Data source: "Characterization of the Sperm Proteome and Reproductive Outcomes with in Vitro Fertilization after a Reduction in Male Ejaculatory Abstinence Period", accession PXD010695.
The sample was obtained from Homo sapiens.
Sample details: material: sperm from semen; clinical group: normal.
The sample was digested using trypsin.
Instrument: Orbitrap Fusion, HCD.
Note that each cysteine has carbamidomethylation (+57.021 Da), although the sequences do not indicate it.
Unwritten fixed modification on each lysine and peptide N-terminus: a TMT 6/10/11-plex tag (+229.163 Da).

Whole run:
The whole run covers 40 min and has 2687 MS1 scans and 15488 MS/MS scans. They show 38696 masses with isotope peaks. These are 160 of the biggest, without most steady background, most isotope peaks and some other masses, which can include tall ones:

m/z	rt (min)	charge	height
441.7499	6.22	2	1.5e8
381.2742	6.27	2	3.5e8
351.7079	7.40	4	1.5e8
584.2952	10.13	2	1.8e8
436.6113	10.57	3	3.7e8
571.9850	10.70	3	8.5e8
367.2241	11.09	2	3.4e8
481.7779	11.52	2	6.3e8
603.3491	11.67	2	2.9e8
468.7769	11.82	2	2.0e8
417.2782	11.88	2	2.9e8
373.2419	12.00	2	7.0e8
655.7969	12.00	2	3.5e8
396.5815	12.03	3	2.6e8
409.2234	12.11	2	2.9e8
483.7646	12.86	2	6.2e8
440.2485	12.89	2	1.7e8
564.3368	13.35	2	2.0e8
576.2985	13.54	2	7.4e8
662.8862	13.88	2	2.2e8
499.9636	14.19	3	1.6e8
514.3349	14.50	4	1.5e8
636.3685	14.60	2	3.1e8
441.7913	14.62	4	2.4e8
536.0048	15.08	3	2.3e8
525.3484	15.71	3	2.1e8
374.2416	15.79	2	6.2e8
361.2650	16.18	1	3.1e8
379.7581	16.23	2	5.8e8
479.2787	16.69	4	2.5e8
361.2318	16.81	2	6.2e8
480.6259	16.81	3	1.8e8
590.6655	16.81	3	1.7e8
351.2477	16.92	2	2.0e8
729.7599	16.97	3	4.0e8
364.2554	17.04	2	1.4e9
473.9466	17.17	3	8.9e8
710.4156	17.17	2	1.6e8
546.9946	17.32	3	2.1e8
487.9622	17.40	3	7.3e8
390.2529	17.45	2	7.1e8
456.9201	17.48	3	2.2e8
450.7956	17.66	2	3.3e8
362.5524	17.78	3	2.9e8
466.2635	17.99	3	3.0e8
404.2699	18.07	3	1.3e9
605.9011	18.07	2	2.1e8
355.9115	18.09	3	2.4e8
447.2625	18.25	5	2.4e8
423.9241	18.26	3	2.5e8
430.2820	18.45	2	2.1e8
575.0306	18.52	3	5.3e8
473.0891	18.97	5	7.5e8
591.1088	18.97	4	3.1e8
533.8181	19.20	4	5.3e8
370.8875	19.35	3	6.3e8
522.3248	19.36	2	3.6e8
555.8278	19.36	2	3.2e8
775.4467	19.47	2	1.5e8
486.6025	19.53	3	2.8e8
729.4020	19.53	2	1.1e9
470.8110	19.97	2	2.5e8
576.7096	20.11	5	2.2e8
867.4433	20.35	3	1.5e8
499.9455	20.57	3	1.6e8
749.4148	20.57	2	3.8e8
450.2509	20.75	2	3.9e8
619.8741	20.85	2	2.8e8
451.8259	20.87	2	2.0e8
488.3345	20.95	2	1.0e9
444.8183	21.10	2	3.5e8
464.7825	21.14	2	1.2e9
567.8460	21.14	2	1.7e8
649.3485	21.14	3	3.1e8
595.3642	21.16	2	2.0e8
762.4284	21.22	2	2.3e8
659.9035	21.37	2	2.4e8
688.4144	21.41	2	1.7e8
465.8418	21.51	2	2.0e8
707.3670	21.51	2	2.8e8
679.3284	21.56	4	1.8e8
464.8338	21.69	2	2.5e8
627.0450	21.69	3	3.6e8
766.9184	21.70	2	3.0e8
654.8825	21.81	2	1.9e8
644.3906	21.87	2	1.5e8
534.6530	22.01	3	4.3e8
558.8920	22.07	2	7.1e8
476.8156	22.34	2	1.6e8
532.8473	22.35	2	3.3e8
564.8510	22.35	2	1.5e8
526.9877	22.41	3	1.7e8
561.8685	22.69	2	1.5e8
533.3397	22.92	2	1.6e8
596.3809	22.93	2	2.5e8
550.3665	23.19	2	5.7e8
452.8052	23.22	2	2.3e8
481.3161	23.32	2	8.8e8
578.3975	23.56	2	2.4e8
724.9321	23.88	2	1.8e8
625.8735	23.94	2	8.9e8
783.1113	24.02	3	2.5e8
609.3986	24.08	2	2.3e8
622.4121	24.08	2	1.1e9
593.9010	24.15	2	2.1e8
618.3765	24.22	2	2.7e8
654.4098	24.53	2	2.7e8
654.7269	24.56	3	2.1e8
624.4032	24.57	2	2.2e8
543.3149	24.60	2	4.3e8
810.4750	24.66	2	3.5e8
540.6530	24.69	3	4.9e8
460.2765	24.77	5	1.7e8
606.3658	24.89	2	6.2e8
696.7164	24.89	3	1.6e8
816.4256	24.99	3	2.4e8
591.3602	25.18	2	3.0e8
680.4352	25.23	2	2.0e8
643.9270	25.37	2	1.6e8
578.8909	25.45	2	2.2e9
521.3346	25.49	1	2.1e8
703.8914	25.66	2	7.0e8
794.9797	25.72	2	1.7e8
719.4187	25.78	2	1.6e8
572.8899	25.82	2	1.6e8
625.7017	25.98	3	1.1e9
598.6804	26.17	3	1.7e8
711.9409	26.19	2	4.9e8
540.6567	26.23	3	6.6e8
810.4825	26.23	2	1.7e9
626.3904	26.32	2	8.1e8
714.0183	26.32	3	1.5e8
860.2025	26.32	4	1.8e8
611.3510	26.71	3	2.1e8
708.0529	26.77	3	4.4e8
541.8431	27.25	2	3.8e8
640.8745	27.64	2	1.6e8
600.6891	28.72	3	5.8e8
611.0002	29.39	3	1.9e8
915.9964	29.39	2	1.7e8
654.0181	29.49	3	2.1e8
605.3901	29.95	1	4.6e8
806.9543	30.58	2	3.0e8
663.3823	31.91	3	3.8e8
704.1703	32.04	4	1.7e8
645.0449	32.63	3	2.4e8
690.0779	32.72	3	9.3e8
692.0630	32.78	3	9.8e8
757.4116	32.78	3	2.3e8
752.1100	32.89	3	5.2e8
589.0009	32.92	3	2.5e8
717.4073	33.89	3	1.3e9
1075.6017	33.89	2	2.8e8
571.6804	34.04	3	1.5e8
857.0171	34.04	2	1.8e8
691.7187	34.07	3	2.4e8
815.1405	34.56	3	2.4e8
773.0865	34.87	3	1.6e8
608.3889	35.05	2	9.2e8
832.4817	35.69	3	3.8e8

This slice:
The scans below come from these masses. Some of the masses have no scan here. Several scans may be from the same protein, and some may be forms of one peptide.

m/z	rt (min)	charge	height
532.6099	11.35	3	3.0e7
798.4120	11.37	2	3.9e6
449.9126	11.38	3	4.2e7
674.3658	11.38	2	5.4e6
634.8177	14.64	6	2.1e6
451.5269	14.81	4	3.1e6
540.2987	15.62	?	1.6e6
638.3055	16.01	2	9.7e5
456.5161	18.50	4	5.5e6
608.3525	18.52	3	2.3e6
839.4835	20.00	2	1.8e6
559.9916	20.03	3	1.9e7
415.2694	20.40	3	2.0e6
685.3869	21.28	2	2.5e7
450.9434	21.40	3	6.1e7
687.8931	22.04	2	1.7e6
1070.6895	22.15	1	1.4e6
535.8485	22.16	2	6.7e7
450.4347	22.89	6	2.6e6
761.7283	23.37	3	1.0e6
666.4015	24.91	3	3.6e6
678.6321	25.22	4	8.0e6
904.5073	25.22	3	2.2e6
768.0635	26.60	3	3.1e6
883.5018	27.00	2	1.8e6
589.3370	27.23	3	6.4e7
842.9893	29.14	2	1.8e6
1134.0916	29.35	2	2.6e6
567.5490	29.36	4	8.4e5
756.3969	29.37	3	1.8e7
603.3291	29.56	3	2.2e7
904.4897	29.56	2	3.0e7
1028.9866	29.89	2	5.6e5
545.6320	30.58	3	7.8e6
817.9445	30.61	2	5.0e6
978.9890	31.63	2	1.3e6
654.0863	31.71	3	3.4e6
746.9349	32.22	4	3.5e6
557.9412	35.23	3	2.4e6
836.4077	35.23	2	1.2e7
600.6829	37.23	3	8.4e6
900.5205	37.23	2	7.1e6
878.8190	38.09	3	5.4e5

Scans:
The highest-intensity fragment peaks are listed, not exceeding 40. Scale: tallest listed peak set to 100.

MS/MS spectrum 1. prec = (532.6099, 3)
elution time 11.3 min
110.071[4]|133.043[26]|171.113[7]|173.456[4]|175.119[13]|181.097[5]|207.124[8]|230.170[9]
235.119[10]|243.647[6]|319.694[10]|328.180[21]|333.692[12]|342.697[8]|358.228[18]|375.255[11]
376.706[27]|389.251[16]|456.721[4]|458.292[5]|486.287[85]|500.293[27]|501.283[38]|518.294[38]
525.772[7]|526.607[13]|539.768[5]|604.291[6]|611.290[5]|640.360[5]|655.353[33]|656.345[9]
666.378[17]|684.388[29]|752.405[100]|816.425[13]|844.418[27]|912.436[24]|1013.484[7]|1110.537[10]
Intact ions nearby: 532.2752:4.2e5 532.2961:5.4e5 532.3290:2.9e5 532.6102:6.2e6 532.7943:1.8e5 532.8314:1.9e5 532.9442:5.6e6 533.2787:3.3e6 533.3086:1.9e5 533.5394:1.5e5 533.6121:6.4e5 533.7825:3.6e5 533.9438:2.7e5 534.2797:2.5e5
Call: QQPTCPHELTR [0.99]
Peak labels: 752.405 -> y6, 486.287 -> b2, 518.294 -> y4, 655.353 -> y5, 684.388 -> b4, 844.418 -> b5, 376.706 -> y6++, 133.043 -> immonium C(cam), 912.436 -> y7, 328.180 -> y5++, 358.228 -> b1, 666.378 -> b4-H2O, 389.251 -> y3, 816.425 -> a5, 526.607 -> parent-H2O+++, 175.119 -> y1, 1110.537 -> y9, 235.119 -> int. PH, 230.170 -> intact tag, 207.124 -> int. PH-CO, 1013.484 -> y8, 604.291 -> b8++, 458.292 -> a2, 611.290 -> y10-NH3++, 539.768 -> b7++, 110.071 -> immonium H, 456.721 -> y7++

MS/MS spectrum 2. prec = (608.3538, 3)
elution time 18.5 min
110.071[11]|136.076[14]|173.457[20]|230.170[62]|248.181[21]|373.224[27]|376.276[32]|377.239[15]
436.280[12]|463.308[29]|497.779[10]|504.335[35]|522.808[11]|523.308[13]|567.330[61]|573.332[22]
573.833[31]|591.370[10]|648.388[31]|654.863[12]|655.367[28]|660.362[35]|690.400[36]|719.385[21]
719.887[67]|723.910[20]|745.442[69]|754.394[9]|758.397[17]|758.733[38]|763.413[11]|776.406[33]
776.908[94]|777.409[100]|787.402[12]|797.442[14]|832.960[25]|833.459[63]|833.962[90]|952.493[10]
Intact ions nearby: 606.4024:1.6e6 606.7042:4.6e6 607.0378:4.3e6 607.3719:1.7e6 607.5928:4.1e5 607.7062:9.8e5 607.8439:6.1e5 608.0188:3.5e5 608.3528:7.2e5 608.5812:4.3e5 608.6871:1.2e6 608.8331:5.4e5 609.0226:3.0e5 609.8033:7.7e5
Call: FHKFDADQK [0.99]
Peak labels: 230.170 -> intact tag, 567.330 -> b5++, 690.400 -> y4, 660.362 -> b7++, 504.335 -> y2, 376.276 -> y1, 723.910 -> y8++, 377.239 -> b1, 436.280 -> b3++, 110.071 -> immonium H, 952.493 -> y6

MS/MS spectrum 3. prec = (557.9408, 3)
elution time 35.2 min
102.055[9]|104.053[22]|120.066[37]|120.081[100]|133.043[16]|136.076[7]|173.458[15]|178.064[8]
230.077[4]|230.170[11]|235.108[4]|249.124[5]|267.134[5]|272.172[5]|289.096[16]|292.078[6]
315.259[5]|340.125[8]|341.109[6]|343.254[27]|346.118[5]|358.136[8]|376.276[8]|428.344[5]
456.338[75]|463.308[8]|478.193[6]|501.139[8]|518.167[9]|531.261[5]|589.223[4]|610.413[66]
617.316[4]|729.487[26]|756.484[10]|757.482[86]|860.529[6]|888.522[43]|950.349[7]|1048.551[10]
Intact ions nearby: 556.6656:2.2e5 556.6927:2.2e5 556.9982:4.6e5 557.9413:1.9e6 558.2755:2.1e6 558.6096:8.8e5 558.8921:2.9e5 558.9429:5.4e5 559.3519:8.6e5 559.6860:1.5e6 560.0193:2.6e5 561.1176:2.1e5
Call: IIPGFMCQGGDFT [0.99]
Peak labels: 120.081 -> immonium F, 757.482 -> b5, 456.338 -> b2, 610.413 -> b4, 888.522 -> b6, 120.066 -> y1, 343.254 -> b1, 729.487 -> a5, 104.053 -> immonium M, 133.043 -> immonium C(cam), 289.096 -> int. CQ, 230.170 -> intact tag, 1048.551 -> b7, 102.055 -> y1-H2O, 358.136 -> int. QGGD, 478.193 -> y5-H2O, 860.529 -> a6, 292.078 -> int. MC, 267.134 -> y2, 428.344 -> a2, 315.259 -> a1, 346.118 -> int. CQG, 249.124 -> y2-H2O, 230.077 -> int. GGD

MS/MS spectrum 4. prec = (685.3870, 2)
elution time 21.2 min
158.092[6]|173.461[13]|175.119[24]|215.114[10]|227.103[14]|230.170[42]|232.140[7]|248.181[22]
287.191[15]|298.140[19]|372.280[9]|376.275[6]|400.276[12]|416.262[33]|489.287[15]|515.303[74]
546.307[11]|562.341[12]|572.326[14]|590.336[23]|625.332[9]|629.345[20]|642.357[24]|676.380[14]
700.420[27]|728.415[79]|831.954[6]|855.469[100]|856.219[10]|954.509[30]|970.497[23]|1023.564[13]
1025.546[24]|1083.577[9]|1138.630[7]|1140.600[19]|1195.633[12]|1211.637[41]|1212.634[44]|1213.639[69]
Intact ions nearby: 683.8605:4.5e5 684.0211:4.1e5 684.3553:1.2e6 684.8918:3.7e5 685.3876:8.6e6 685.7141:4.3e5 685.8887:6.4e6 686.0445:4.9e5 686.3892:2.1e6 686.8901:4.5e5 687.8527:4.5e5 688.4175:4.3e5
Call: GLDGGVPEAIGR [0.99]
Peak labels: 855.469 -> y9, 728.415 -> b6, 515.303 -> b3, 230.170 -> intact tag, 416.262 -> y4, 954.509 -> b8, 700.420 -> a6, 1025.546 -> b9, 642.357 -> y6, 175.119 -> y1, 970.497 -> y10, 629.345 -> b5, 298.140 -> int. PEA, 287.191 -> b1, 227.103 -> int. PE, 676.380 -> parent-H2O++, 572.326 -> b4, 400.276 -> b2, 215.114 -> y2-NH3, 625.332 -> y6-NH3, 372.280 -> a2, 1083.577 -> y11, 1138.630 -> b10, 232.140 -> y2, 158.092 -> y1-NH3

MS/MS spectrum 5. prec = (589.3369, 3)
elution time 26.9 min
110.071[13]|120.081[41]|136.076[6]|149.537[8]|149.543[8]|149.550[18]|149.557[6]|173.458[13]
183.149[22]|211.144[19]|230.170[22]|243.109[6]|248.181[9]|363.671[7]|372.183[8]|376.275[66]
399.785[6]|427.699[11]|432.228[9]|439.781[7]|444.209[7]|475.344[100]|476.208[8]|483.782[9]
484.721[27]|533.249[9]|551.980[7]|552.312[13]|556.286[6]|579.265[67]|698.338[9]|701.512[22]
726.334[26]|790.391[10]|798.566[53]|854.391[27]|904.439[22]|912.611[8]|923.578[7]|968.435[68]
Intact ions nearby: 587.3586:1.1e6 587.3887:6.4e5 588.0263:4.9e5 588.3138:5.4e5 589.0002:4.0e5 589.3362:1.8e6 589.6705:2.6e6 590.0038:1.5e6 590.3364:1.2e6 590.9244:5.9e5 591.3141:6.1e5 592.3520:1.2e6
Call: DSM[+15.9949]FQNPLIVK [0.99]
Peak labels: 475.344 -> y2, 968.435 -> b6, 579.265 -> b3, 376.275 -> y1, 798.566 -> y5, 120.081 -> immonium F, 854.391 -> b5, 726.334 -> b4, 183.149 -> int. PL-CO, 701.512 -> y4, 230.170 -> intact tag, 904.439 -> b6-CH4SO, 211.144 -> int. PL, 790.391 -> b5-CH4SO, 432.228 -> b2, 698.338 -> a4, 912.611 -> y6, 399.785 -> y5++, 243.109 -> int. QN

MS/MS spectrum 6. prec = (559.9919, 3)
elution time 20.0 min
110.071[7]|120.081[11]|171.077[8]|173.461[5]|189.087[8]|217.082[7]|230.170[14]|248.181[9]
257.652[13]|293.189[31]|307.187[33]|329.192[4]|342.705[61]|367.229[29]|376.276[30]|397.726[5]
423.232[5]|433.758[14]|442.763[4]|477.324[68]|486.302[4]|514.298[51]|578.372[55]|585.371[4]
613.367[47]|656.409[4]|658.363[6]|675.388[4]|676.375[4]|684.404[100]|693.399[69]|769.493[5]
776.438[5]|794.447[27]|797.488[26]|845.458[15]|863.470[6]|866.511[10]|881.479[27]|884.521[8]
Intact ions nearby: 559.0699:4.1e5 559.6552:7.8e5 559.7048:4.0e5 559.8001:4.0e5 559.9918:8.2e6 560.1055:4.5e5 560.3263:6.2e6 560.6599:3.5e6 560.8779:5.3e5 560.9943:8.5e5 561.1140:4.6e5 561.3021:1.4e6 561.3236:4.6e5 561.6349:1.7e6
Call: HFVALSTN[+0.9840]TTK [0.99]
Peak labels: 684.404 -> b4, 693.399 -> y4, 477.324 -> y2, 342.705 -> b4++, 578.372 -> y3, 514.298 -> b2, 613.367 -> b3, 307.187 -> b3++, 376.276 -> y1, 367.229 -> b1, 794.447 -> y5, 881.479 -> y6, 797.488 -> b5, 230.170 -> intact tag, 433.758 -> b6-H2O++, 257.652 -> b2++, 120.081 -> immonium F, 866.511 -> b6-H2O, 189.087 -> int. ST, 171.077 -> int. ST-H2O, 884.521 -> b6, 217.082 -> int. TN[+0.9840], 110.071 -> immonium H, 863.470 -> y6-H2O, 776.438 -> y5-H2O, 397.726 -> y5++, 769.493 -> a5, 656.409 -> a4, 486.302 -> a2, 675.388 -> y4-H2O, 585.371 -> a3, 676.375 -> y4-NH3, 442.763 -> b6++

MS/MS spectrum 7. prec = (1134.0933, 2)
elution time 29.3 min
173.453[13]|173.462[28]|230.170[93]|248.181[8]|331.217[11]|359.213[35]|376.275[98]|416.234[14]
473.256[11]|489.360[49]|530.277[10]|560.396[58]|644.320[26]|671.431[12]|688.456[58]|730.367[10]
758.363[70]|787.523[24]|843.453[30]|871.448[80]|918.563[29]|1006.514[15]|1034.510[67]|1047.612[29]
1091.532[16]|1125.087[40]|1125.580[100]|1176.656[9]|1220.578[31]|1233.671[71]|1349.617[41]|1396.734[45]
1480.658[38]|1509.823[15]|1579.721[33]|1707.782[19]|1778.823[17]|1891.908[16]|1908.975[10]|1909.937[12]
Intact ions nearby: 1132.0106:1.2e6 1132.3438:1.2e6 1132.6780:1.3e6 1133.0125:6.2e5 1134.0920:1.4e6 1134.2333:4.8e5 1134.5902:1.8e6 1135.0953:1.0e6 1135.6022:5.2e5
Call: EGGGNNLYGEEMVQALK [0.99]
Peak labels: 1125.580 -> parent-NH3++, 376.275 -> y1, 230.170 -> intact tag, 871.448 -> b7, 1233.671 -> y9, 758.363 -> b6, 1034.510 -> b8, 688.456 -> y4, 560.396 -> y3, 489.360 -> y2, 1396.734 -> y10, 1349.617 -> b11, 1125.087 -> parent-H2O++, 1480.658 -> b12, 359.213 -> b1, 1579.721 -> b13, 1220.578 -> b10, 843.453 -> a7, 1047.612 -> y7, 918.563 -> y6, 644.320 -> b5, 787.523 -> y5, 1707.782 -> b14, 1778.823 -> b15, 1091.532 -> b9, 1891.908 -> b16, 1509.823 -> y11, 1006.514 -> a8, 416.234 -> b2, 671.431 -> y4-NH3, 331.217 -> a1, 473.256 -> b3, 730.367 -> a6, 530.277 -> b4, 1908.975 -> y16, 1176.656 -> y8

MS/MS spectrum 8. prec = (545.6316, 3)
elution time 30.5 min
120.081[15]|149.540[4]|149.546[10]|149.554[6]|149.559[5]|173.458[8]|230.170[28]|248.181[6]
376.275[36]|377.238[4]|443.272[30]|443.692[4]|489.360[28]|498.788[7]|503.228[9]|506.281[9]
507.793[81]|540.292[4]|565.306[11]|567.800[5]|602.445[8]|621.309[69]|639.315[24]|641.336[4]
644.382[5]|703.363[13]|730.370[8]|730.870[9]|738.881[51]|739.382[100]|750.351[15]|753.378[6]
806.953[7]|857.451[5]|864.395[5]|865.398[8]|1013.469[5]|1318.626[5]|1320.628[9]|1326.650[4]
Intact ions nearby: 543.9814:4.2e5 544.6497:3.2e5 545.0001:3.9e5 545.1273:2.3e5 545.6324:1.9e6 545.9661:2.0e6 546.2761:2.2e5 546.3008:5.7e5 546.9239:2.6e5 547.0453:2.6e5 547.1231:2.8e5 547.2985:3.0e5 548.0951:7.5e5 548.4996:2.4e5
Call: no peptide assigned

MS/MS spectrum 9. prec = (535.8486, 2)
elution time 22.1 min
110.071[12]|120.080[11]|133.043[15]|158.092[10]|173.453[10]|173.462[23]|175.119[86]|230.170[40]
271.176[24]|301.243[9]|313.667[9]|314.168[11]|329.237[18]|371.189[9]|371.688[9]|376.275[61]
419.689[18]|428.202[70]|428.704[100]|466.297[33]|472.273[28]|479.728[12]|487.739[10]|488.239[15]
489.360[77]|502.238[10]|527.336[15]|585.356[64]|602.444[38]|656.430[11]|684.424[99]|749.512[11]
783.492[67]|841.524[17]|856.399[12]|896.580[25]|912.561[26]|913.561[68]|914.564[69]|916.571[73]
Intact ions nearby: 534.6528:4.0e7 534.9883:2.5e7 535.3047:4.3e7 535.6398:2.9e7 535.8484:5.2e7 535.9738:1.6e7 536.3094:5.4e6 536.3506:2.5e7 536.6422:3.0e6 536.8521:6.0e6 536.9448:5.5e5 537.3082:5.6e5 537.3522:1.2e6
Call: GNALVVLR [0.99]
Peak labels: 684.424 -> b5, 175.119 -> y1, 783.492 -> b6, 585.356 -> b4, 230.170 -> intact tag, 472.273 -> b3, 896.580 -> b7, 271.176 -> y2-NH3, 527.336 -> parent-NH3++, 656.430 -> a5, 158.092 -> y1-NH3

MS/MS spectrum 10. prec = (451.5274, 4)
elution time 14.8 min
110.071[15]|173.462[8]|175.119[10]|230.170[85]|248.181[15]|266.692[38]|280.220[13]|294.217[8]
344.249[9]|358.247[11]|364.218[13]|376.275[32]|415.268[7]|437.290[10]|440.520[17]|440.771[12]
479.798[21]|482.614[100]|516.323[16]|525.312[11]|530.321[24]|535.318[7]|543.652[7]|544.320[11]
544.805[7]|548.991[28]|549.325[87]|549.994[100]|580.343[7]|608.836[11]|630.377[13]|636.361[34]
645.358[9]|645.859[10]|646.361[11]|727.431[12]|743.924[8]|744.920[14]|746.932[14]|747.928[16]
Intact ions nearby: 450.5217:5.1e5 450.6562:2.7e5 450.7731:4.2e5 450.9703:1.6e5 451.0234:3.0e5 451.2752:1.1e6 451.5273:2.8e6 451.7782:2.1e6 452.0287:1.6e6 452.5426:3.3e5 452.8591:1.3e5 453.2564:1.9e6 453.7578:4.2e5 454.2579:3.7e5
Call: KQWGTPDRK [0.99]
Peak labels: 230.170 -> intact tag, 266.692 -> y2++, 636.361 -> b7++, 376.275 -> y1, 530.321 -> b5++, 479.798 -> b4++, 630.377 -> y3-NH3, 364.218 -> y4-NH3++, 727.431 -> y4-NH3, 358.247 -> b2++, 608.836 -> y8++, 294.217 -> b1++, 544.805 -> y7++

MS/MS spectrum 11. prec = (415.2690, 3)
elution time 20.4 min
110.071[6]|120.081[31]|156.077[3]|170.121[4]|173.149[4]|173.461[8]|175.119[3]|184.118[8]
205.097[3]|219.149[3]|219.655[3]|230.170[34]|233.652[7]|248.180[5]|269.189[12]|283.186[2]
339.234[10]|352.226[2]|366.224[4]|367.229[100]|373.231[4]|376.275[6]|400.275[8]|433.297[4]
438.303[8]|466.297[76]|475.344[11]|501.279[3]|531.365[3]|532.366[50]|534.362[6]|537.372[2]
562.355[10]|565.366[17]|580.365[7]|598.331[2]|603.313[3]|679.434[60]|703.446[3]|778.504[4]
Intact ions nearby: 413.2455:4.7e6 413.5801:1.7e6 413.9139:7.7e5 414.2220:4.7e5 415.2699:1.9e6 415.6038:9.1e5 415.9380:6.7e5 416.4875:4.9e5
Call: HVVFGKV [0.95]
Peak labels: 367.229 -> b1, 466.297 -> b2, 679.434 -> y4, 532.366 -> y3, 230.170 -> intact tag, 120.081 -> immonium F, 565.366 -> b3, 475.344 -> y2, 562.355 -> int. FGK, 339.234 -> a1, 438.303 -> a2, 184.118 -> b1++, 233.652 -> b2++, 110.071 -> immonium H, 778.504 -> y5, 205.097 -> int. FG, 537.372 -> a3, 283.186 -> b3++

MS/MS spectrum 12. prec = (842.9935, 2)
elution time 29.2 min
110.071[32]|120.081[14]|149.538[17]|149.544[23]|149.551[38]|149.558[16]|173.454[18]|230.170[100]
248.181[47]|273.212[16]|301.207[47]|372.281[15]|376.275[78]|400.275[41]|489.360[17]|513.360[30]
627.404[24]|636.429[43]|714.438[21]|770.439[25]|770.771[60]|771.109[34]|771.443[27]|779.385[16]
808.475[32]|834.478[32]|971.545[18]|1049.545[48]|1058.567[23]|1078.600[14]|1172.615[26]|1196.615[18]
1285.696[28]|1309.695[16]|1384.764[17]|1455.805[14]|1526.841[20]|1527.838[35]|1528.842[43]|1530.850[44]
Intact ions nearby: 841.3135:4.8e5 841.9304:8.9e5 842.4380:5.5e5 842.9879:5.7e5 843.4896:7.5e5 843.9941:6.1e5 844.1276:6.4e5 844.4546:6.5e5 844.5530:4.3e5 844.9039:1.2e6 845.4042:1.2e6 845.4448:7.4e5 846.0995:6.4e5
Call: AVLNSYGDFIK [0.90]
Peak labels: 230.170 -> intact tag, 376.275 -> y1, 1049.545 -> b8, 301.207 -> b1, 636.429 -> y3, 400.275 -> b2, 808.475 -> y5, 834.478 -> parent-NH3++, 513.360 -> b3, 1285.696 -> y9, 1172.615 -> y8, 627.404 -> b4, 1058.567 -> y7, 714.438 -> b5, 971.545 -> y6, 1196.615 -> b9, 1384.764 -> y10, 489.360 -> y2, 1309.695 -> b10, 273.212 -> a1, 372.281 -> a2, 120.081 -> immonium F

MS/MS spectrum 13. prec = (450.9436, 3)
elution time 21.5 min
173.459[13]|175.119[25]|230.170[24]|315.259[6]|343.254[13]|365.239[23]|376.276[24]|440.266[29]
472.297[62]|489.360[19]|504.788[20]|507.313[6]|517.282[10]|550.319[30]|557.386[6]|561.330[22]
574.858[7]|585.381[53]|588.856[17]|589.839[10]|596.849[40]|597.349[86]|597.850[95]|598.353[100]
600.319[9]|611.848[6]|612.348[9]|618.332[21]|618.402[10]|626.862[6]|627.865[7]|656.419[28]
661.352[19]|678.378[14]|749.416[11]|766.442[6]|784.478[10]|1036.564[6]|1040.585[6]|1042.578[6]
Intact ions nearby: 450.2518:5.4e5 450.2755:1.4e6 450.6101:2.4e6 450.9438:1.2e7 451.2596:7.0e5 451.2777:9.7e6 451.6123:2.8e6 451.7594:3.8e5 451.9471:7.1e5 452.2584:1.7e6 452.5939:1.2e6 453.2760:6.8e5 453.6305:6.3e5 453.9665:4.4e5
Call: LEEFRAK [0.30]
Peak labels: 472.297 -> b2, 440.266 -> y5++, 230.170 -> intact tag, 376.276 -> y1, 504.788 -> y6++, 343.254 -> b1, 315.259 -> a1

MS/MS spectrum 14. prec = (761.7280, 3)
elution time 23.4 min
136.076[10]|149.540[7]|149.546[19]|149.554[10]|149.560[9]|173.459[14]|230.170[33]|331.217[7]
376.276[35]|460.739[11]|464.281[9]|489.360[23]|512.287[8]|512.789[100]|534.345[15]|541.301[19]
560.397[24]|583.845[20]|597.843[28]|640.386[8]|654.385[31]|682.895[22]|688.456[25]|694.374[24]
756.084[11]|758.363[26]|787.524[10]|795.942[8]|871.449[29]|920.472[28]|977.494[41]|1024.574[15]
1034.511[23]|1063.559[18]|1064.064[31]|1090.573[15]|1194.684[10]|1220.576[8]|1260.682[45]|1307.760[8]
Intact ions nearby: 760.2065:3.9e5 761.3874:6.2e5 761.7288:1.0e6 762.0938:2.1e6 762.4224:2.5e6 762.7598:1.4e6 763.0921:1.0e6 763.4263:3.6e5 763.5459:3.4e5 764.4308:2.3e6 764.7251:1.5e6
Against scan 7, the neutral mass is about 15.99 Da heavier. Recurring here: scan 7's b7, b8, b10, y1, y2, y3, y4 and y5.
Call: EGGGNNLYGEEM[+15.9949]VQALK [0.99]
Peak labels: 376.276 -> y1, 230.170 -> intact tag, 871.449 -> b7, 758.363 -> b6, 688.456 -> y4, 560.397 -> y3, 1034.511 -> b8, 489.360 -> y2, 787.524 -> y5, 136.076 -> immonium Y, 1220.576 -> b10, 331.217 -> a1

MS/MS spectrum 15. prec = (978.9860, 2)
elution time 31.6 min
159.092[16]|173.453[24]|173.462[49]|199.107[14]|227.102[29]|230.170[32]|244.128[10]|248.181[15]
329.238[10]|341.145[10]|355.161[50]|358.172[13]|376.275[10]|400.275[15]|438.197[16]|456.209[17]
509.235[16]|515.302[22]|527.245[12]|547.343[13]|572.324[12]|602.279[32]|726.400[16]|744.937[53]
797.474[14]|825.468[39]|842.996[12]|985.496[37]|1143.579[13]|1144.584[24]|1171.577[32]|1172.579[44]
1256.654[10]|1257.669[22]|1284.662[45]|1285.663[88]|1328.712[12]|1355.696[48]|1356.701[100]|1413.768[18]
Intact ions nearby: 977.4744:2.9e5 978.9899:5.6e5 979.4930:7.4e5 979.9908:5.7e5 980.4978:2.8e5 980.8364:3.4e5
Call: VGEGPGVCWLAPEQTAG [0.99]
Peak labels: 355.161 -> int. PEQ, 1355.696 -> b11, 1284.662 -> b10, 1172.579 -> b9 iso1, 825.468 -> b7, 985.496 -> b8, 230.170 -> intact tag, 1171.577 -> b9, 602.279 -> y6, 515.302 -> b3, 456.209 -> int. PEQT, 159.092 -> immonium W, 726.400 -> b6, 797.474 -> a7, 1143.579 -> a9, 358.172 -> y4-H2O, 527.245 -> int. PEQTA, 572.324 -> b4, 341.145 -> int. GEGP, 329.238 -> b1

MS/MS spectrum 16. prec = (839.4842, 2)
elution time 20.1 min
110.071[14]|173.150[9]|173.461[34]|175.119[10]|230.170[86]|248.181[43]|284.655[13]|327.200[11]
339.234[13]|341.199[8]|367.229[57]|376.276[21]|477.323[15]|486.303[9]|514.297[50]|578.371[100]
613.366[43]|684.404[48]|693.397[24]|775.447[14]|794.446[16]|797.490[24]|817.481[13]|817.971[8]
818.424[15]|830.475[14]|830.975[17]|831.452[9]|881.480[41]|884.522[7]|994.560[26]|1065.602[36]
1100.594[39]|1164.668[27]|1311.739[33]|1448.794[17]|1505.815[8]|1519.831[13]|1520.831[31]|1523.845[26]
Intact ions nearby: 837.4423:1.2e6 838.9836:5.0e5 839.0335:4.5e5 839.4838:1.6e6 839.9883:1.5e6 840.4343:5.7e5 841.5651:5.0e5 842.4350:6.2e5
The same neutral mass as scan 6, in a different charge state and at about the same time. The peaks in common include that scan's b5, b6, y1, y2, y3, y4, y5 and y6.
Call: HFVALSTN[+0.9840]TTK [0.99]
Peak labels: 578.371 -> y3, 230.170 -> intact tag, 367.229 -> b1, 514.297 -> b2, 684.404 -> b4, 613.366 -> b3, 881.480 -> y6, 1100.594 -> b8, 1065.602 -> y8, 1311.739 -> y10, 1164.668 -> y9, 994.560 -> y7, 693.397 -> y4, 797.490 -> b5, 376.276 -> y1, 830.975 -> parent-NH3++, 794.446 -> y5, 477.323 -> y2, 110.071 -> immonium H, 830.475 -> parent-H2O++, 339.234 -> a1, 486.303 -> a2, 884.522 -> b6

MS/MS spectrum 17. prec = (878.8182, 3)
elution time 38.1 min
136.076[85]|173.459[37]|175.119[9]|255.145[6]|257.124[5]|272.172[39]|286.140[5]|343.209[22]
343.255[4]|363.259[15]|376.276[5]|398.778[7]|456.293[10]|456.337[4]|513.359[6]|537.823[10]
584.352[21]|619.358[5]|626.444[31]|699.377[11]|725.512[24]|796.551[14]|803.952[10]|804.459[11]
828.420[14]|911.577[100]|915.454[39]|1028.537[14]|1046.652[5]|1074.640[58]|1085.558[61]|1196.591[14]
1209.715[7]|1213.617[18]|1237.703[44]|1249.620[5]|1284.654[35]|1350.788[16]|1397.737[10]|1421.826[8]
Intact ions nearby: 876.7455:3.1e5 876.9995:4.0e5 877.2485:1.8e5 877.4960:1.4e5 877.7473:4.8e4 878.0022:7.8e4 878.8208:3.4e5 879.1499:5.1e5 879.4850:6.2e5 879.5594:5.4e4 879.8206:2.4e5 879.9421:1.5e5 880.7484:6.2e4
Call: ILGLVADYYIAQGLSEDQLAPR [0.99]
Peak labels: 911.577 -> b7, 136.076 -> immonium Y, 1085.558 -> y10, 1074.640 -> b8, 1237.703 -> b9, 272.172 -> y2, 915.454 -> y8, 1284.654 -> y12, 626.444 -> b4, 725.512 -> b5, 343.209 -> y3, 584.352 -> y5, 1213.617 -> y11, 1350.788 -> b10, 1196.591 -> y11-NH3, 828.420 -> y7, 796.551 -> b6, 1028.537 -> y9, 699.377 -> y6, 456.293 -> y4, 1397.737 -> y13, 175.119 -> y1, 1421.826 -> b11, 1209.715 -> a9, 513.359 -> b3, 255.145 -> y2-NH3, 286.140 -> int. VAD, 257.124 -> int. AQG, 456.337 -> b2, 343.255 -> b1

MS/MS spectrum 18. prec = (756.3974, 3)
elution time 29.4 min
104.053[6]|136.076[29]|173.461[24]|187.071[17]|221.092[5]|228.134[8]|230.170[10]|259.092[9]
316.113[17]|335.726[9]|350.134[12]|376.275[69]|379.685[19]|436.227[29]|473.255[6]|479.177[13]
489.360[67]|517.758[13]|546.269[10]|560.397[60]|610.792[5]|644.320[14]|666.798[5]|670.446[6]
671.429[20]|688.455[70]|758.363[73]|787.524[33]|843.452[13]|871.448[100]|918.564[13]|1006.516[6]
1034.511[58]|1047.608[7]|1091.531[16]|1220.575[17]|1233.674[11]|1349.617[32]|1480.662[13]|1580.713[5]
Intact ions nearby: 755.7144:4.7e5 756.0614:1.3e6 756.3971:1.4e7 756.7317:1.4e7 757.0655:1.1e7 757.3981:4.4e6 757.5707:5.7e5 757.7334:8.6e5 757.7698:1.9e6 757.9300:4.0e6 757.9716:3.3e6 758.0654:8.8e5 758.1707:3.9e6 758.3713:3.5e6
The same neutral mass as scan 7, at another charge and at about the same time. The peaks in common include that scan's y1, y2, y3, y4, y5, y6, y7 and y9.
Call: EGGGNNLYGEEMVQALK [0.99]
Peak labels: 871.448 -> b7, 758.363 -> b6, 688.455 -> y4, 376.275 -> y1, 489.360 -> y2, 560.397 -> y3, 1034.511 -> b8, 787.524 -> y5, 1349.617 -> b11, 136.076 -> immonium Y, 671.429 -> y4-NH3, 187.071 -> int. GE, 1220.575 -> b10, 316.113 -> int. GEE, 1091.531 -> b9, 644.320 -> b5, 479.177 -> int. YGEE, 918.564 -> y6, 843.452 -> a7, 1480.662 -> b12, 350.134 -> int. YGE, 1233.674 -> y9, 230.170 -> intact tag, 259.092 -> int. EE, 228.134 -> int. NL, 1047.608 -> y7, 104.053 -> immonium M, 473.255 -> b3, 1006.516 -> a8, 670.446 -> y4-H2O, 221.092 -> int. YG

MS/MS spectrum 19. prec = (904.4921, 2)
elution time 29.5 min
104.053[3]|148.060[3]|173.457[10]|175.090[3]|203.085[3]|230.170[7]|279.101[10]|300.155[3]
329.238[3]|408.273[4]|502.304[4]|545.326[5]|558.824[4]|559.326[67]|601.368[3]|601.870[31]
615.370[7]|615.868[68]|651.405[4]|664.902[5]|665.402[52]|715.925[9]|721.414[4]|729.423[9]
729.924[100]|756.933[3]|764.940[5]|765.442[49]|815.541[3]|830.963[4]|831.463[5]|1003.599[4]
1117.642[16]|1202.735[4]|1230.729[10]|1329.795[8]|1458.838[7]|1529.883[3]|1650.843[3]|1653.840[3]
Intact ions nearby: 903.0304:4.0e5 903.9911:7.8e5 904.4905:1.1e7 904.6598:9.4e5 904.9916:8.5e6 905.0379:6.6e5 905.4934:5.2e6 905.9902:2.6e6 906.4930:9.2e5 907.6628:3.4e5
Call: VKEGMNIVEAME [0.99]
Peak labels: 729.924 -> b9++, 615.868 -> b7++, 559.326 -> b6++, 665.402 -> b8++, 765.442 -> b10++, 1117.642 -> b6, 1230.729 -> b7, 279.101 -> y2, 1329.795 -> b8, 230.170 -> intact tag, 1458.838 -> b9, 831.463 -> b11++ iso1, 1202.735 -> a7, 721.414 -> b9-NH3++, 830.963 -> b11++, 1003.599 -> b5, 175.090 -> int. AM-CO, 148.060 -> y1, 756.933 -> b10-NH3++, 104.053 -> immonium M, 203.085 -> int. AM, 329.238 -> b1, 300.155 -> int. VEA, 1529.883 -> b10, 815.541 -> b3

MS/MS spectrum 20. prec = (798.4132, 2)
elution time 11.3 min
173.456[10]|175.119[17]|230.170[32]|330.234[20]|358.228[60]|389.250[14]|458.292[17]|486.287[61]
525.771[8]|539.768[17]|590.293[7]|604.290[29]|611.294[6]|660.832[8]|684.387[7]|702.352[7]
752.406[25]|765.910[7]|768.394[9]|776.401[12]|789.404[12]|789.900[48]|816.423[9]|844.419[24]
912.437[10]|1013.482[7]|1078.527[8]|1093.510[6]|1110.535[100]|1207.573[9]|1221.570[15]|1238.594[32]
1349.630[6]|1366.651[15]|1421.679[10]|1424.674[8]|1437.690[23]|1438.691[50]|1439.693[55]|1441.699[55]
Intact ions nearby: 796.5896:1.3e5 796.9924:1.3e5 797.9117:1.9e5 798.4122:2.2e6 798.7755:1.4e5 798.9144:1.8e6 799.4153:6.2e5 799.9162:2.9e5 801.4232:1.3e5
Same neutral mass as scan 1, at another charge and at about the same time. Recurring here: scan 1's b7++, b8++, y1, y3, y6, y7, y8 and y9.
Call: QQPTCPHELTR [0.99]
Peak labels: 1110.535 -> y9, 486.287 -> b2, 358.228 -> b1, 789.900 -> parent-NH3++, 1238.594 -> y10, 230.170 -> intact tag, 604.290 -> b8++, 752.406 -> y6, 844.419 -> b5, 330.234 -> a1, 175.119 -> y1, 458.292 -> a2, 539.768 -> b7++, 1221.570 -> y10-NH3, 389.250 -> y3, 789.404 -> parent-H2O++, 912.437 -> y7, 816.423 -> a5, 1207.573 -> b8, 660.832 -> b9++, 1078.527 -> b7, 684.387 -> b4, 1013.482 -> y8, 702.352 -> b10-H2O++, 1093.510 -> y9-NH3

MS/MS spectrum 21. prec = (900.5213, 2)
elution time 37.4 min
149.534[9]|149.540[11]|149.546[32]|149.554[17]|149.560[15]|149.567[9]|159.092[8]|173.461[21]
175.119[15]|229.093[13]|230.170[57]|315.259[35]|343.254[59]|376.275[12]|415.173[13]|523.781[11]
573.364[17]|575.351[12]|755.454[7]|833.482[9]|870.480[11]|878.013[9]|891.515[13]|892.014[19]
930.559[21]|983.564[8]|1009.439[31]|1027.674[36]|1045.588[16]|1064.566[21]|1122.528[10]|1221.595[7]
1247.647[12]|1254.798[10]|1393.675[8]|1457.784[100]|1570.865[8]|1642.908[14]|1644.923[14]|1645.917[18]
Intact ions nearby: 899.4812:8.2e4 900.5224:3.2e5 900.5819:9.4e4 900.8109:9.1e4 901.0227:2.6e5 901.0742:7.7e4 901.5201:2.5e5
Call: LPLSDDLLESLLSR [0.99]
Peak labels: 1457.784 -> y13, 343.254 -> b1, 230.170 -> intact tag, 315.259 -> a1, 930.559 -> y8, 892.014 -> parent-NH3++, 1045.588 -> y9, 175.119 -> y1, 891.515 -> parent-H2O++, 1247.647 -> y11, 575.351 -> y5, 870.480 -> b6, 983.564 -> b7, 755.454 -> b5

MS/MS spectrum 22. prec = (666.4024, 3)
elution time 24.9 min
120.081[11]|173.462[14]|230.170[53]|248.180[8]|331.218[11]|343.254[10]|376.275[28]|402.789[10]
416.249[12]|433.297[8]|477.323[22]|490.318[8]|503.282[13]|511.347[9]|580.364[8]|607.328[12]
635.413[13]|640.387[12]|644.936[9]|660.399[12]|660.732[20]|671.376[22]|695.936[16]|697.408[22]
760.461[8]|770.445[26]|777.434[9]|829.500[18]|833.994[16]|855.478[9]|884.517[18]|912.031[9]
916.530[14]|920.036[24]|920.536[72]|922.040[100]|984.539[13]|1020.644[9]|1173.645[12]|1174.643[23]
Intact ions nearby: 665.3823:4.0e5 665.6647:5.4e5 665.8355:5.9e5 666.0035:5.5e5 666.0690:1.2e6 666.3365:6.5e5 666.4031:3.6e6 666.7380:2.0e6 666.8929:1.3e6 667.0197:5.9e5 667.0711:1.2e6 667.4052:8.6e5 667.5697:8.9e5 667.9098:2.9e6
Call: TFEGLSLSEAKK [0.99]
Peak labels: 230.170 -> intact tag, 376.275 -> y1, 660.732 -> parent-H2O+++ iso1, 695.936 -> y9++, 833.994 -> y11++, 607.328 -> b3, 660.399 -> parent-H2O+++, 331.218 -> b1, 120.081 -> immonium F, 402.789 -> y3++, 1020.644 -> y5, 777.434 -> b5, 760.461 -> y10++
Looks chimeric with: LPACVVDCGTGYTK [z=3] - 477.323 -> y2, 511.347 -> b3, 640.387 -> y3, 671.376 -> b4, 697.408 -> y4, 770.445 -> b5, 855.478 -> y6, 984.539 -> b7

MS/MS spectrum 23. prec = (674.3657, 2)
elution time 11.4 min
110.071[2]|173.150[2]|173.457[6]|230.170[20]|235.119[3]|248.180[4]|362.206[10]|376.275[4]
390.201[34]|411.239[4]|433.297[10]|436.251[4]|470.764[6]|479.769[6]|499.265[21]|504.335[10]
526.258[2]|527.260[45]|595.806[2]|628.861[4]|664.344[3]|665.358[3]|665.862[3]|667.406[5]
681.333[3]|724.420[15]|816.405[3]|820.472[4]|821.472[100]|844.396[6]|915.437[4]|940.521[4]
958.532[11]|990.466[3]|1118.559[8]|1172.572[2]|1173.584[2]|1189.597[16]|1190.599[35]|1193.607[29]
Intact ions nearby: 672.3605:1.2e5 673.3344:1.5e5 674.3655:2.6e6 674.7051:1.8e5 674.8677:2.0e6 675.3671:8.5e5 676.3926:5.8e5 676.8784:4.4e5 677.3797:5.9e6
Call: CHPGYAGK [0.99]
Peak labels: 821.472 -> y6, 527.260 -> b2, 390.201 -> b1, 499.265 -> a2, 230.170 -> intact tag, 724.420 -> y5, 958.532 -> y7, 504.335 -> y3, 433.297 -> y2, 362.206 -> a1, 844.396 -> b5, 479.769 -> y7++, 915.437 -> b6, 376.275 -> y1, 411.239 -> y6++, 235.119 -> int. HP, 665.862 -> parent-H2O++ iso1, 816.405 -> a5, 665.358 -> parent-H2O++, 681.333 -> b4, 110.071 -> immonium H

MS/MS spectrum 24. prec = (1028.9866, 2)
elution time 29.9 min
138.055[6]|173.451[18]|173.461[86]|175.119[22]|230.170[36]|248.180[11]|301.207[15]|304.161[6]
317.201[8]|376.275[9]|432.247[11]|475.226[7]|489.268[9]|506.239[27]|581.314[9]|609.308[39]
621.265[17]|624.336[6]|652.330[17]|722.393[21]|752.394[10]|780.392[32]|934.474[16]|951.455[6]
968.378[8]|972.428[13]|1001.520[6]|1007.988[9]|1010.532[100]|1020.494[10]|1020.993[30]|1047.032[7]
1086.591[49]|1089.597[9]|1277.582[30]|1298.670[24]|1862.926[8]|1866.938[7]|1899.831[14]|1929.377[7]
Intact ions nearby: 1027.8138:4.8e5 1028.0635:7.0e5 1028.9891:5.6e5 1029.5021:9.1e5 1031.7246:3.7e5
Call: AMGYQPLVTMDDAMER [0.99]
Peak labels: 230.170 -> intact tag, 780.392 -> b5, 1277.582 -> y11, 506.239 -> y4, 175.119 -> y1, 652.330 -> b4, 621.265 -> y5, 301.207 -> b1, 432.247 -> b2, 752.394 -> a5, 1089.597 -> b8, 489.268 -> b3, 968.378 -> y8, 624.336 -> a4, 304.161 -> y2

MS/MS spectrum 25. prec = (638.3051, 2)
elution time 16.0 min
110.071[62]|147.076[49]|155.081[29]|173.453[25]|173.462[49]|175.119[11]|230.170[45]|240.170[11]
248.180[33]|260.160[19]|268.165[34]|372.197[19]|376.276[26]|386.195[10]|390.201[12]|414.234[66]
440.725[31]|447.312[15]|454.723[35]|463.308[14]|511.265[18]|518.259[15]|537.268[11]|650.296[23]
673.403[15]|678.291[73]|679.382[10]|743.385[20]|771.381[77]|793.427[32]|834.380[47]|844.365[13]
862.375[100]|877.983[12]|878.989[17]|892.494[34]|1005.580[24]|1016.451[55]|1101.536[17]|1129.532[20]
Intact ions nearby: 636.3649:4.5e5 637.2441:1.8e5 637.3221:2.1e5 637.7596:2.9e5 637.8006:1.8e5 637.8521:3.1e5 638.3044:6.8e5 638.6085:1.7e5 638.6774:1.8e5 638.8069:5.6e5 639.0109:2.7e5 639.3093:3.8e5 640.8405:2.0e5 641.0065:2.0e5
Call: CQCPSPGLQ [0.99]
Peak labels: 862.375 -> b5, 678.291 -> b3, 414.234 -> y4, 1016.451 -> b7, 147.076 -> y1, 834.380 -> a5, 230.170 -> intact tag, 268.165 -> int. PGL, 650.296 -> a3, 1129.532 -> b8, 260.160 -> y2, 1101.536 -> a8, 518.259 -> b2, 844.365 -> b5-H2O, 390.201 -> b1

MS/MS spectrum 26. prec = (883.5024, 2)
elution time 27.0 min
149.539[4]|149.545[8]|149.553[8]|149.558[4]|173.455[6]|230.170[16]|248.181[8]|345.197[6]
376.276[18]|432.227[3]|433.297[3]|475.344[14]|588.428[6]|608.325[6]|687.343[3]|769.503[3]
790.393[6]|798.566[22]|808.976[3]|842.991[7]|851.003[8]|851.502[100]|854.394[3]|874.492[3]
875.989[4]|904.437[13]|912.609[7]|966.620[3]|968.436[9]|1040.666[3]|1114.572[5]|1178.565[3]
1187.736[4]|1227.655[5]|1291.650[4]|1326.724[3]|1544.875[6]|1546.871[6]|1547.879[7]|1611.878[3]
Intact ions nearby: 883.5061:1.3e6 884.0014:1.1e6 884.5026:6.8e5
The same neutral mass as scan 5, at another charge and at about the same time. The peaks in common include that scan's b2, b5, b6, y1, y2, y5 and y6.
Call: DSM[+15.9949]FQNPLIVK [0.99]
Peak labels: 851.502 -> parent-CH4SO++, 798.566 -> y5, 376.276 -> y1, 230.170 -> intact tag, 475.344 -> y2, 904.437 -> b6-CH4SO, 968.436 -> b6, 912.609 -> y6, 345.197 -> b1, 588.428 -> y3, 790.393 -> b5-CH4SO, 1227.655 -> b9-CH4SO, 1114.572 -> b8-CH4SO, 1291.650 -> b9, 1187.736 -> y8, 874.492 -> parent-H2O++, 1326.724 -> b10-CH4SO, 1178.565 -> b8, 432.227 -> b2, 1040.666 -> y7, 854.394 -> b5

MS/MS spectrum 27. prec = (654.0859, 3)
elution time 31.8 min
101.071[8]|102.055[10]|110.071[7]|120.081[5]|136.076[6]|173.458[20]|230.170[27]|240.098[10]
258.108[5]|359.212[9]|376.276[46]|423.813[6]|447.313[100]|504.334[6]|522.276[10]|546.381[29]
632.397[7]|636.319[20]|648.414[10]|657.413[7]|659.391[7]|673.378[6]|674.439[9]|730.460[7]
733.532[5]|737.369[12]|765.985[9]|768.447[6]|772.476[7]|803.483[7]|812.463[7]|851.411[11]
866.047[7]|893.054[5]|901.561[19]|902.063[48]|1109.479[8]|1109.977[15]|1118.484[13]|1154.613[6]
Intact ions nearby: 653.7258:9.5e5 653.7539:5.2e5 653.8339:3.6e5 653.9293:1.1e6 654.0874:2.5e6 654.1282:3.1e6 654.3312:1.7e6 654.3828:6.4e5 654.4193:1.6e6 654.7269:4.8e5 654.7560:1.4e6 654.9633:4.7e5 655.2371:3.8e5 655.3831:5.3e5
Call: SIASAIVNELKK [0.99]
Peak labels: 376.276 -> y1, 230.170 -> intact tag, 648.414 -> parent-NH3+++, 102.055 -> immonium E, 765.985 -> y10++, 659.391 -> b5, 730.460 -> y9++, 772.476 -> b6, 423.813 -> y3++, 733.532 -> y2
Looks chimeric with: EYNTNTCDQNLNHCLELIEQVAK [z=5] - 447.313 -> y2, 522.276 -> b2, 546.381 -> y3, 636.319 -> b3, 674.439 -> y4, 737.369 -> b4, 803.483 -> y5, 851.411 -> b5

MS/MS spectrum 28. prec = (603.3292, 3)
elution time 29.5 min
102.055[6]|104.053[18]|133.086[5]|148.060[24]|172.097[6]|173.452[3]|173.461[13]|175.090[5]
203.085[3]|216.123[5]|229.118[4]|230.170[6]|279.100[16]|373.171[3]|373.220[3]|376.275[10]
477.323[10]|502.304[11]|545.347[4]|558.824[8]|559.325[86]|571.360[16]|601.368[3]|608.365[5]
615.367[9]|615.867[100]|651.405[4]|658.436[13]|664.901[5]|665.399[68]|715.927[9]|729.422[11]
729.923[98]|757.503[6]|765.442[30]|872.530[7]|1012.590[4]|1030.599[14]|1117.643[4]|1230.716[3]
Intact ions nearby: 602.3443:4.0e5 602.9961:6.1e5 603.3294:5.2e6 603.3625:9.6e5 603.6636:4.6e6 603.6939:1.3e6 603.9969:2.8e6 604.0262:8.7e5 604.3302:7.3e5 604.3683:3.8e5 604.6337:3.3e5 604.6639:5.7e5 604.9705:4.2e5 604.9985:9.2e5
The same neutral mass as scan 19, at another charge and at about the same time. Shared peaks include that scan's b6++, b7, b7++, b8++, b9++, b10++, y1 and y2.
Call: VKEGMNIVEAME [0.99]
Peak labels: 615.867 -> b7++, 729.923 -> b9++, 559.325 -> b6++, 665.399 -> b8++, 765.442 -> b10++, 148.060 -> y1, 104.053 -> immonium M, 279.100 -> y2, 502.304 -> b5++, 230.170 -> intact tag, 102.055 -> immonium E, 175.090 -> int. AM-CO, 1117.643 -> b6, 229.118 -> int. VE, 203.085 -> int. AM, 1230.716 -> b7

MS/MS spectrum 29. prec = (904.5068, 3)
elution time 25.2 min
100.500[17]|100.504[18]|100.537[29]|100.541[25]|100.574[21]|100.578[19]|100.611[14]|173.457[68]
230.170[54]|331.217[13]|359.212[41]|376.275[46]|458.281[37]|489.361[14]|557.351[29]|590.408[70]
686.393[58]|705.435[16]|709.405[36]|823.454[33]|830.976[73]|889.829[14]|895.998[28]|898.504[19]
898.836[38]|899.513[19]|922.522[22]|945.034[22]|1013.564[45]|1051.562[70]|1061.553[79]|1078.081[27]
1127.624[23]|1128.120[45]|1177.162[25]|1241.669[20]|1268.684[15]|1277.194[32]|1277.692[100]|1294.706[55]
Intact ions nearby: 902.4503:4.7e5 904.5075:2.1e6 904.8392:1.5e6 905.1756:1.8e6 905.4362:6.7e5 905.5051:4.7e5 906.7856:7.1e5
Call: EVVEHVEPLRPYESLDTLK [0.99]
Peak labels: 1277.692 -> y9-NH3, 1061.553 -> b16++, 830.976 -> y12++, 1051.562 -> b7, 590.408 -> y3, 686.393 -> b4, 1294.706 -> y9, 230.170 -> intact tag, 376.275 -> y1, 1128.120 -> y17++ iso1, 1013.564 -> y15++, 359.212 -> b1, 898.836 -> parent-NH3+++, 458.281 -> b2, 709.405 -> b10++, 823.454 -> b5, 557.351 -> b3, 1078.081 -> y16++, 1177.162 -> y18++, 1127.624 -> y17++, 945.034 -> y14++, 922.522 -> b6, 898.504 -> parent-H2O+++, 705.435 -> y4, 489.361 -> y2, 331.217 -> a1

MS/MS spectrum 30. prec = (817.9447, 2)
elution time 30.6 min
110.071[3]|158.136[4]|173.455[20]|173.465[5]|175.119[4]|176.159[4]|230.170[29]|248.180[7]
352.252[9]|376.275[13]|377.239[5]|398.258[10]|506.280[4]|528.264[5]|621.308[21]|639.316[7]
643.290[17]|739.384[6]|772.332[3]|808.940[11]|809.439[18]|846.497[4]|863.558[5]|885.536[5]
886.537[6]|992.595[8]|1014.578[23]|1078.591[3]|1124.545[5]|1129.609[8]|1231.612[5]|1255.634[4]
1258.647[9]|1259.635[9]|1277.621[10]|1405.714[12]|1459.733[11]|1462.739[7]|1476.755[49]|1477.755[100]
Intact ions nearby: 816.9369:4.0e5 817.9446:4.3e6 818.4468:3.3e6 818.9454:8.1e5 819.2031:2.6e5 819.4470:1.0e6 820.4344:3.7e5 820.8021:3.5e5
Call: FEDENFILK and a sodium ion in place of a proton (+21.982 Da), position not fixed by the fragments [0.90]
Peak labels: 230.170 -> intact tag, 1014.578 -> y6, 621.308 -> b3, 809.439 -> parent-H2O++ iso1, 376.275 -> y1, 808.940 -> parent-H2O++, 1258.647 -> y8, 1129.609 -> y7, 863.558 -> y5, 377.239 -> b1, 506.280 -> b2, 772.332 -> b4

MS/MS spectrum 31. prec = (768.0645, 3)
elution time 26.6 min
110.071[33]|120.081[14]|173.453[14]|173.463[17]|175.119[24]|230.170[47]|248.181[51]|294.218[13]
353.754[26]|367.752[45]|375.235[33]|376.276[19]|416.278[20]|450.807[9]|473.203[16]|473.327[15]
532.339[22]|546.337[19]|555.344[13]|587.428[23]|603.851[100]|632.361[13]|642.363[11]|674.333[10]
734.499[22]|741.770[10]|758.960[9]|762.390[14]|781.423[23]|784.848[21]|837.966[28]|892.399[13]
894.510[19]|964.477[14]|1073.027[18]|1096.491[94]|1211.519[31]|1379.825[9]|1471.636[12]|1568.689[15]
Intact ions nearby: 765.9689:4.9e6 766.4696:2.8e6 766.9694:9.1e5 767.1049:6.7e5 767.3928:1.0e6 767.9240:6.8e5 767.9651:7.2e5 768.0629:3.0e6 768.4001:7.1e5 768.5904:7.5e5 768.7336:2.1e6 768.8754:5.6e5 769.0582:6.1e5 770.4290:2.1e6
Call: KFPPYN[+0.9840]GFGSEEDSLR [0.99]
Peak labels: 603.851 -> b6++, 1096.491 -> y10, 230.170 -> intact tag, 367.752 -> b2++, 375.235 -> y3, 1211.519 -> y11, 175.119 -> y1, 587.428 -> b1, 734.499 -> b2, 784.848 -> y14++, 416.278 -> b3++, 546.337 -> b5++, 473.203 -> int. PPYN[+0.9840], 1568.689 -> y14, 762.390 -> parent-NH3+++, 120.081 -> immonium F, 964.477 -> b13++, 892.399 -> y8, 632.361 -> b7++, 294.218 -> b1++, 1471.636 -> y13

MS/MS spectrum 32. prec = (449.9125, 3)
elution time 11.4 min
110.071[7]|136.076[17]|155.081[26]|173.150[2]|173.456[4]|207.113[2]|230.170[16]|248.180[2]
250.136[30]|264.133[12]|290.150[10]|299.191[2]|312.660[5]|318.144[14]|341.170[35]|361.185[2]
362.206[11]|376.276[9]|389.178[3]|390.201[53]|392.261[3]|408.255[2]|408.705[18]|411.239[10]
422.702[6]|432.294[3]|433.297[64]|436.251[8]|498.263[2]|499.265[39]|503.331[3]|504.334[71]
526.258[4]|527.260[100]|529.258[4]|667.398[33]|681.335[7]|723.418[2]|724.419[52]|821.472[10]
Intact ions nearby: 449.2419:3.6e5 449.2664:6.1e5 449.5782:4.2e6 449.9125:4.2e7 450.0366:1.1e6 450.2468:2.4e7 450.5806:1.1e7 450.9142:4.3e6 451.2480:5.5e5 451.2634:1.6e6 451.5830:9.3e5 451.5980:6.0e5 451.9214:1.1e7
Same neutral mass as scan 23, at another charge and at about the same time. The peaks in common include scan 23's b2, b4, y1, y2, y3, y5, y6 and y6++.
Call: CHPGYAGK [0.99]
Peak labels: 527.260 -> b2, 504.334 -> y3, 433.297 -> y2, 390.201 -> b1, 724.419 -> y5, 499.265 -> a2, 341.170 -> b4++, 667.398 -> y4, 155.081 -> int. PG, 136.076 -> immonium Y, 230.170 -> intact tag, 318.144 -> int. PGY, 264.133 -> b2++, 362.206 -> a1, 411.239 -> y6++, 821.472 -> y6, 376.276 -> y1, 110.071 -> immonium H, 681.335 -> b4, 422.702 -> b5++, 312.660 -> b3++

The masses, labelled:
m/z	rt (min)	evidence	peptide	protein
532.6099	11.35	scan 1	QQPTCPHELTR	CFAP77
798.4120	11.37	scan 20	QQPTCPHELTR	CFAP77
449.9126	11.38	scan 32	CHPGYAGK	NPNT
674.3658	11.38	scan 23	CHPGYAGK	NPNT
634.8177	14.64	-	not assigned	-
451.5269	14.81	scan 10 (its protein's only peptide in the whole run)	KQWGTPDRK	SPMAP2L (rests on one peptide)
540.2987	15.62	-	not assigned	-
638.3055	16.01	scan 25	CQCPSPGLQ	NPNT
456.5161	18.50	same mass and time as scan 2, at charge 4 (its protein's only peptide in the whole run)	FHKFDADQK	GPD2 (rests on one peptide)
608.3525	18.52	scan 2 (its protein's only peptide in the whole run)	FHKFDADQK	GPD2 (rests on one peptide)
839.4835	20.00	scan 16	HFVALSTN[+0.9840]TTK	GPI
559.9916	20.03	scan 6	HFVALSTN[+0.9840]TTK	GPI
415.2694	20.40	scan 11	HVVFGKV	PPIA (or a close relative)
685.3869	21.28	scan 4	GLDGGVPEAIGR	CFAP77
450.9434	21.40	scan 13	LEEFRAK (only a guess)	-
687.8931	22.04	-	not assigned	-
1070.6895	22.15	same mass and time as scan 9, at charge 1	GNALVVLR	RSPH9
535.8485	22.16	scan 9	GNALVVLR	RSPH9
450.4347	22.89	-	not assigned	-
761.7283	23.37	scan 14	EGGGNNLYGEEM[+15.9949]VQALK	GSS
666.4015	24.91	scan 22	TFEGLSLSEAKK	RSPH9
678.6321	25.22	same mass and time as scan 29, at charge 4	EVVEHVEPLRPYESLDTLK	EFHC2
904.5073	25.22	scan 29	EVVEHVEPLRPYESLDTLK	EFHC2
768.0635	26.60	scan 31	KFPPYN[+0.9840]GFGSEEDSLR	EFHC2
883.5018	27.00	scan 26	DSM[+15.9949]FQNPLIVK	CFAP77
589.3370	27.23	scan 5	DSM[+15.9949]FQNPLIVK	CFAP77
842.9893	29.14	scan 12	AVLNSYGDFIK	EFHC2
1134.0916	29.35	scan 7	EGGGNNLYGEEMVQALK	GSS
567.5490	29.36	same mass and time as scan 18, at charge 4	EGGGNNLYGEEMVQALK	GSS
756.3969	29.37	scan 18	EGGGNNLYGEEMVQALK	GSS
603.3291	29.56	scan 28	VKEGMNIVEAME	PPIA
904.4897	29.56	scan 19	VKEGMNIVEAME	PPIA
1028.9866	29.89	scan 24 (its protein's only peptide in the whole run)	AMGYQPLVTMDDAMER	NSDHL (rests on one peptide)
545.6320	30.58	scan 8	not assigned	-
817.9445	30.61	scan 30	FEDENFILK + a sodium ion in place of a proton (+21.982 Da) (site open)	PPIA
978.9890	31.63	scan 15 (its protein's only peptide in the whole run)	VGEGPGVCWLAPEQTAG	RNPEP (rests on one peptide)
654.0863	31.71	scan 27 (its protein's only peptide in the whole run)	SIASAIVNELKK	BIRC6 (rests on one peptide)
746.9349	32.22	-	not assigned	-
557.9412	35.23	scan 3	IIPGFMCQGGDFT	PPIA (or a close relative)
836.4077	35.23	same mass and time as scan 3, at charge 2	IIPGFMCQGGDFT	PPIA (or a close relative)
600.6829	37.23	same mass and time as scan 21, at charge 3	LPLSDDLLESLLSR	EFHC2
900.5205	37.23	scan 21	LPLSDDLLESLLSR	EFHC2
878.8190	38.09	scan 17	ILGLVADYYIAQGLSEDQLAPR	RSPH9

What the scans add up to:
- Scans 1, 4, 5, 20 and 26: 3 peptides of Cilia- and flagella-associated protein 77 (CFAP77, Q6ZQR2). These scans cover residues 55-65, 127-138 and 144-154 of its 320 residues.
- Scans 3, 11, 19, 28 and 30: 4 peptides of Peptidyl-prolyl cis-trans isomerase A (PPIA, P62937). These scans cover residues 56-68, 83-91 and 126-143 of its 165 residues. 2 of the peptides could also come from a close relative.
- Scans 9, 17 and 22: 3 peptides of Radial spoke head protein 9 homolog (RSPH9, Q9H1X1). These scans cover residues 50-71, 172-183 and 233-240 of its 276 residues.
- Scans 12, 21, 29 and 31: 4 peptides of EF-hand domain-containing family member C2 (EFHC2, Q5JST6). These scans cover residues 202-220, 302-312, 390-405 and 668-681 of its 749 residues.
- Scans 23, 25 and 32: 2 peptides of Nephronectin (NPNT, Q6UXI9). These scans cover residues 77-84 and 151-159 of its 565 residues.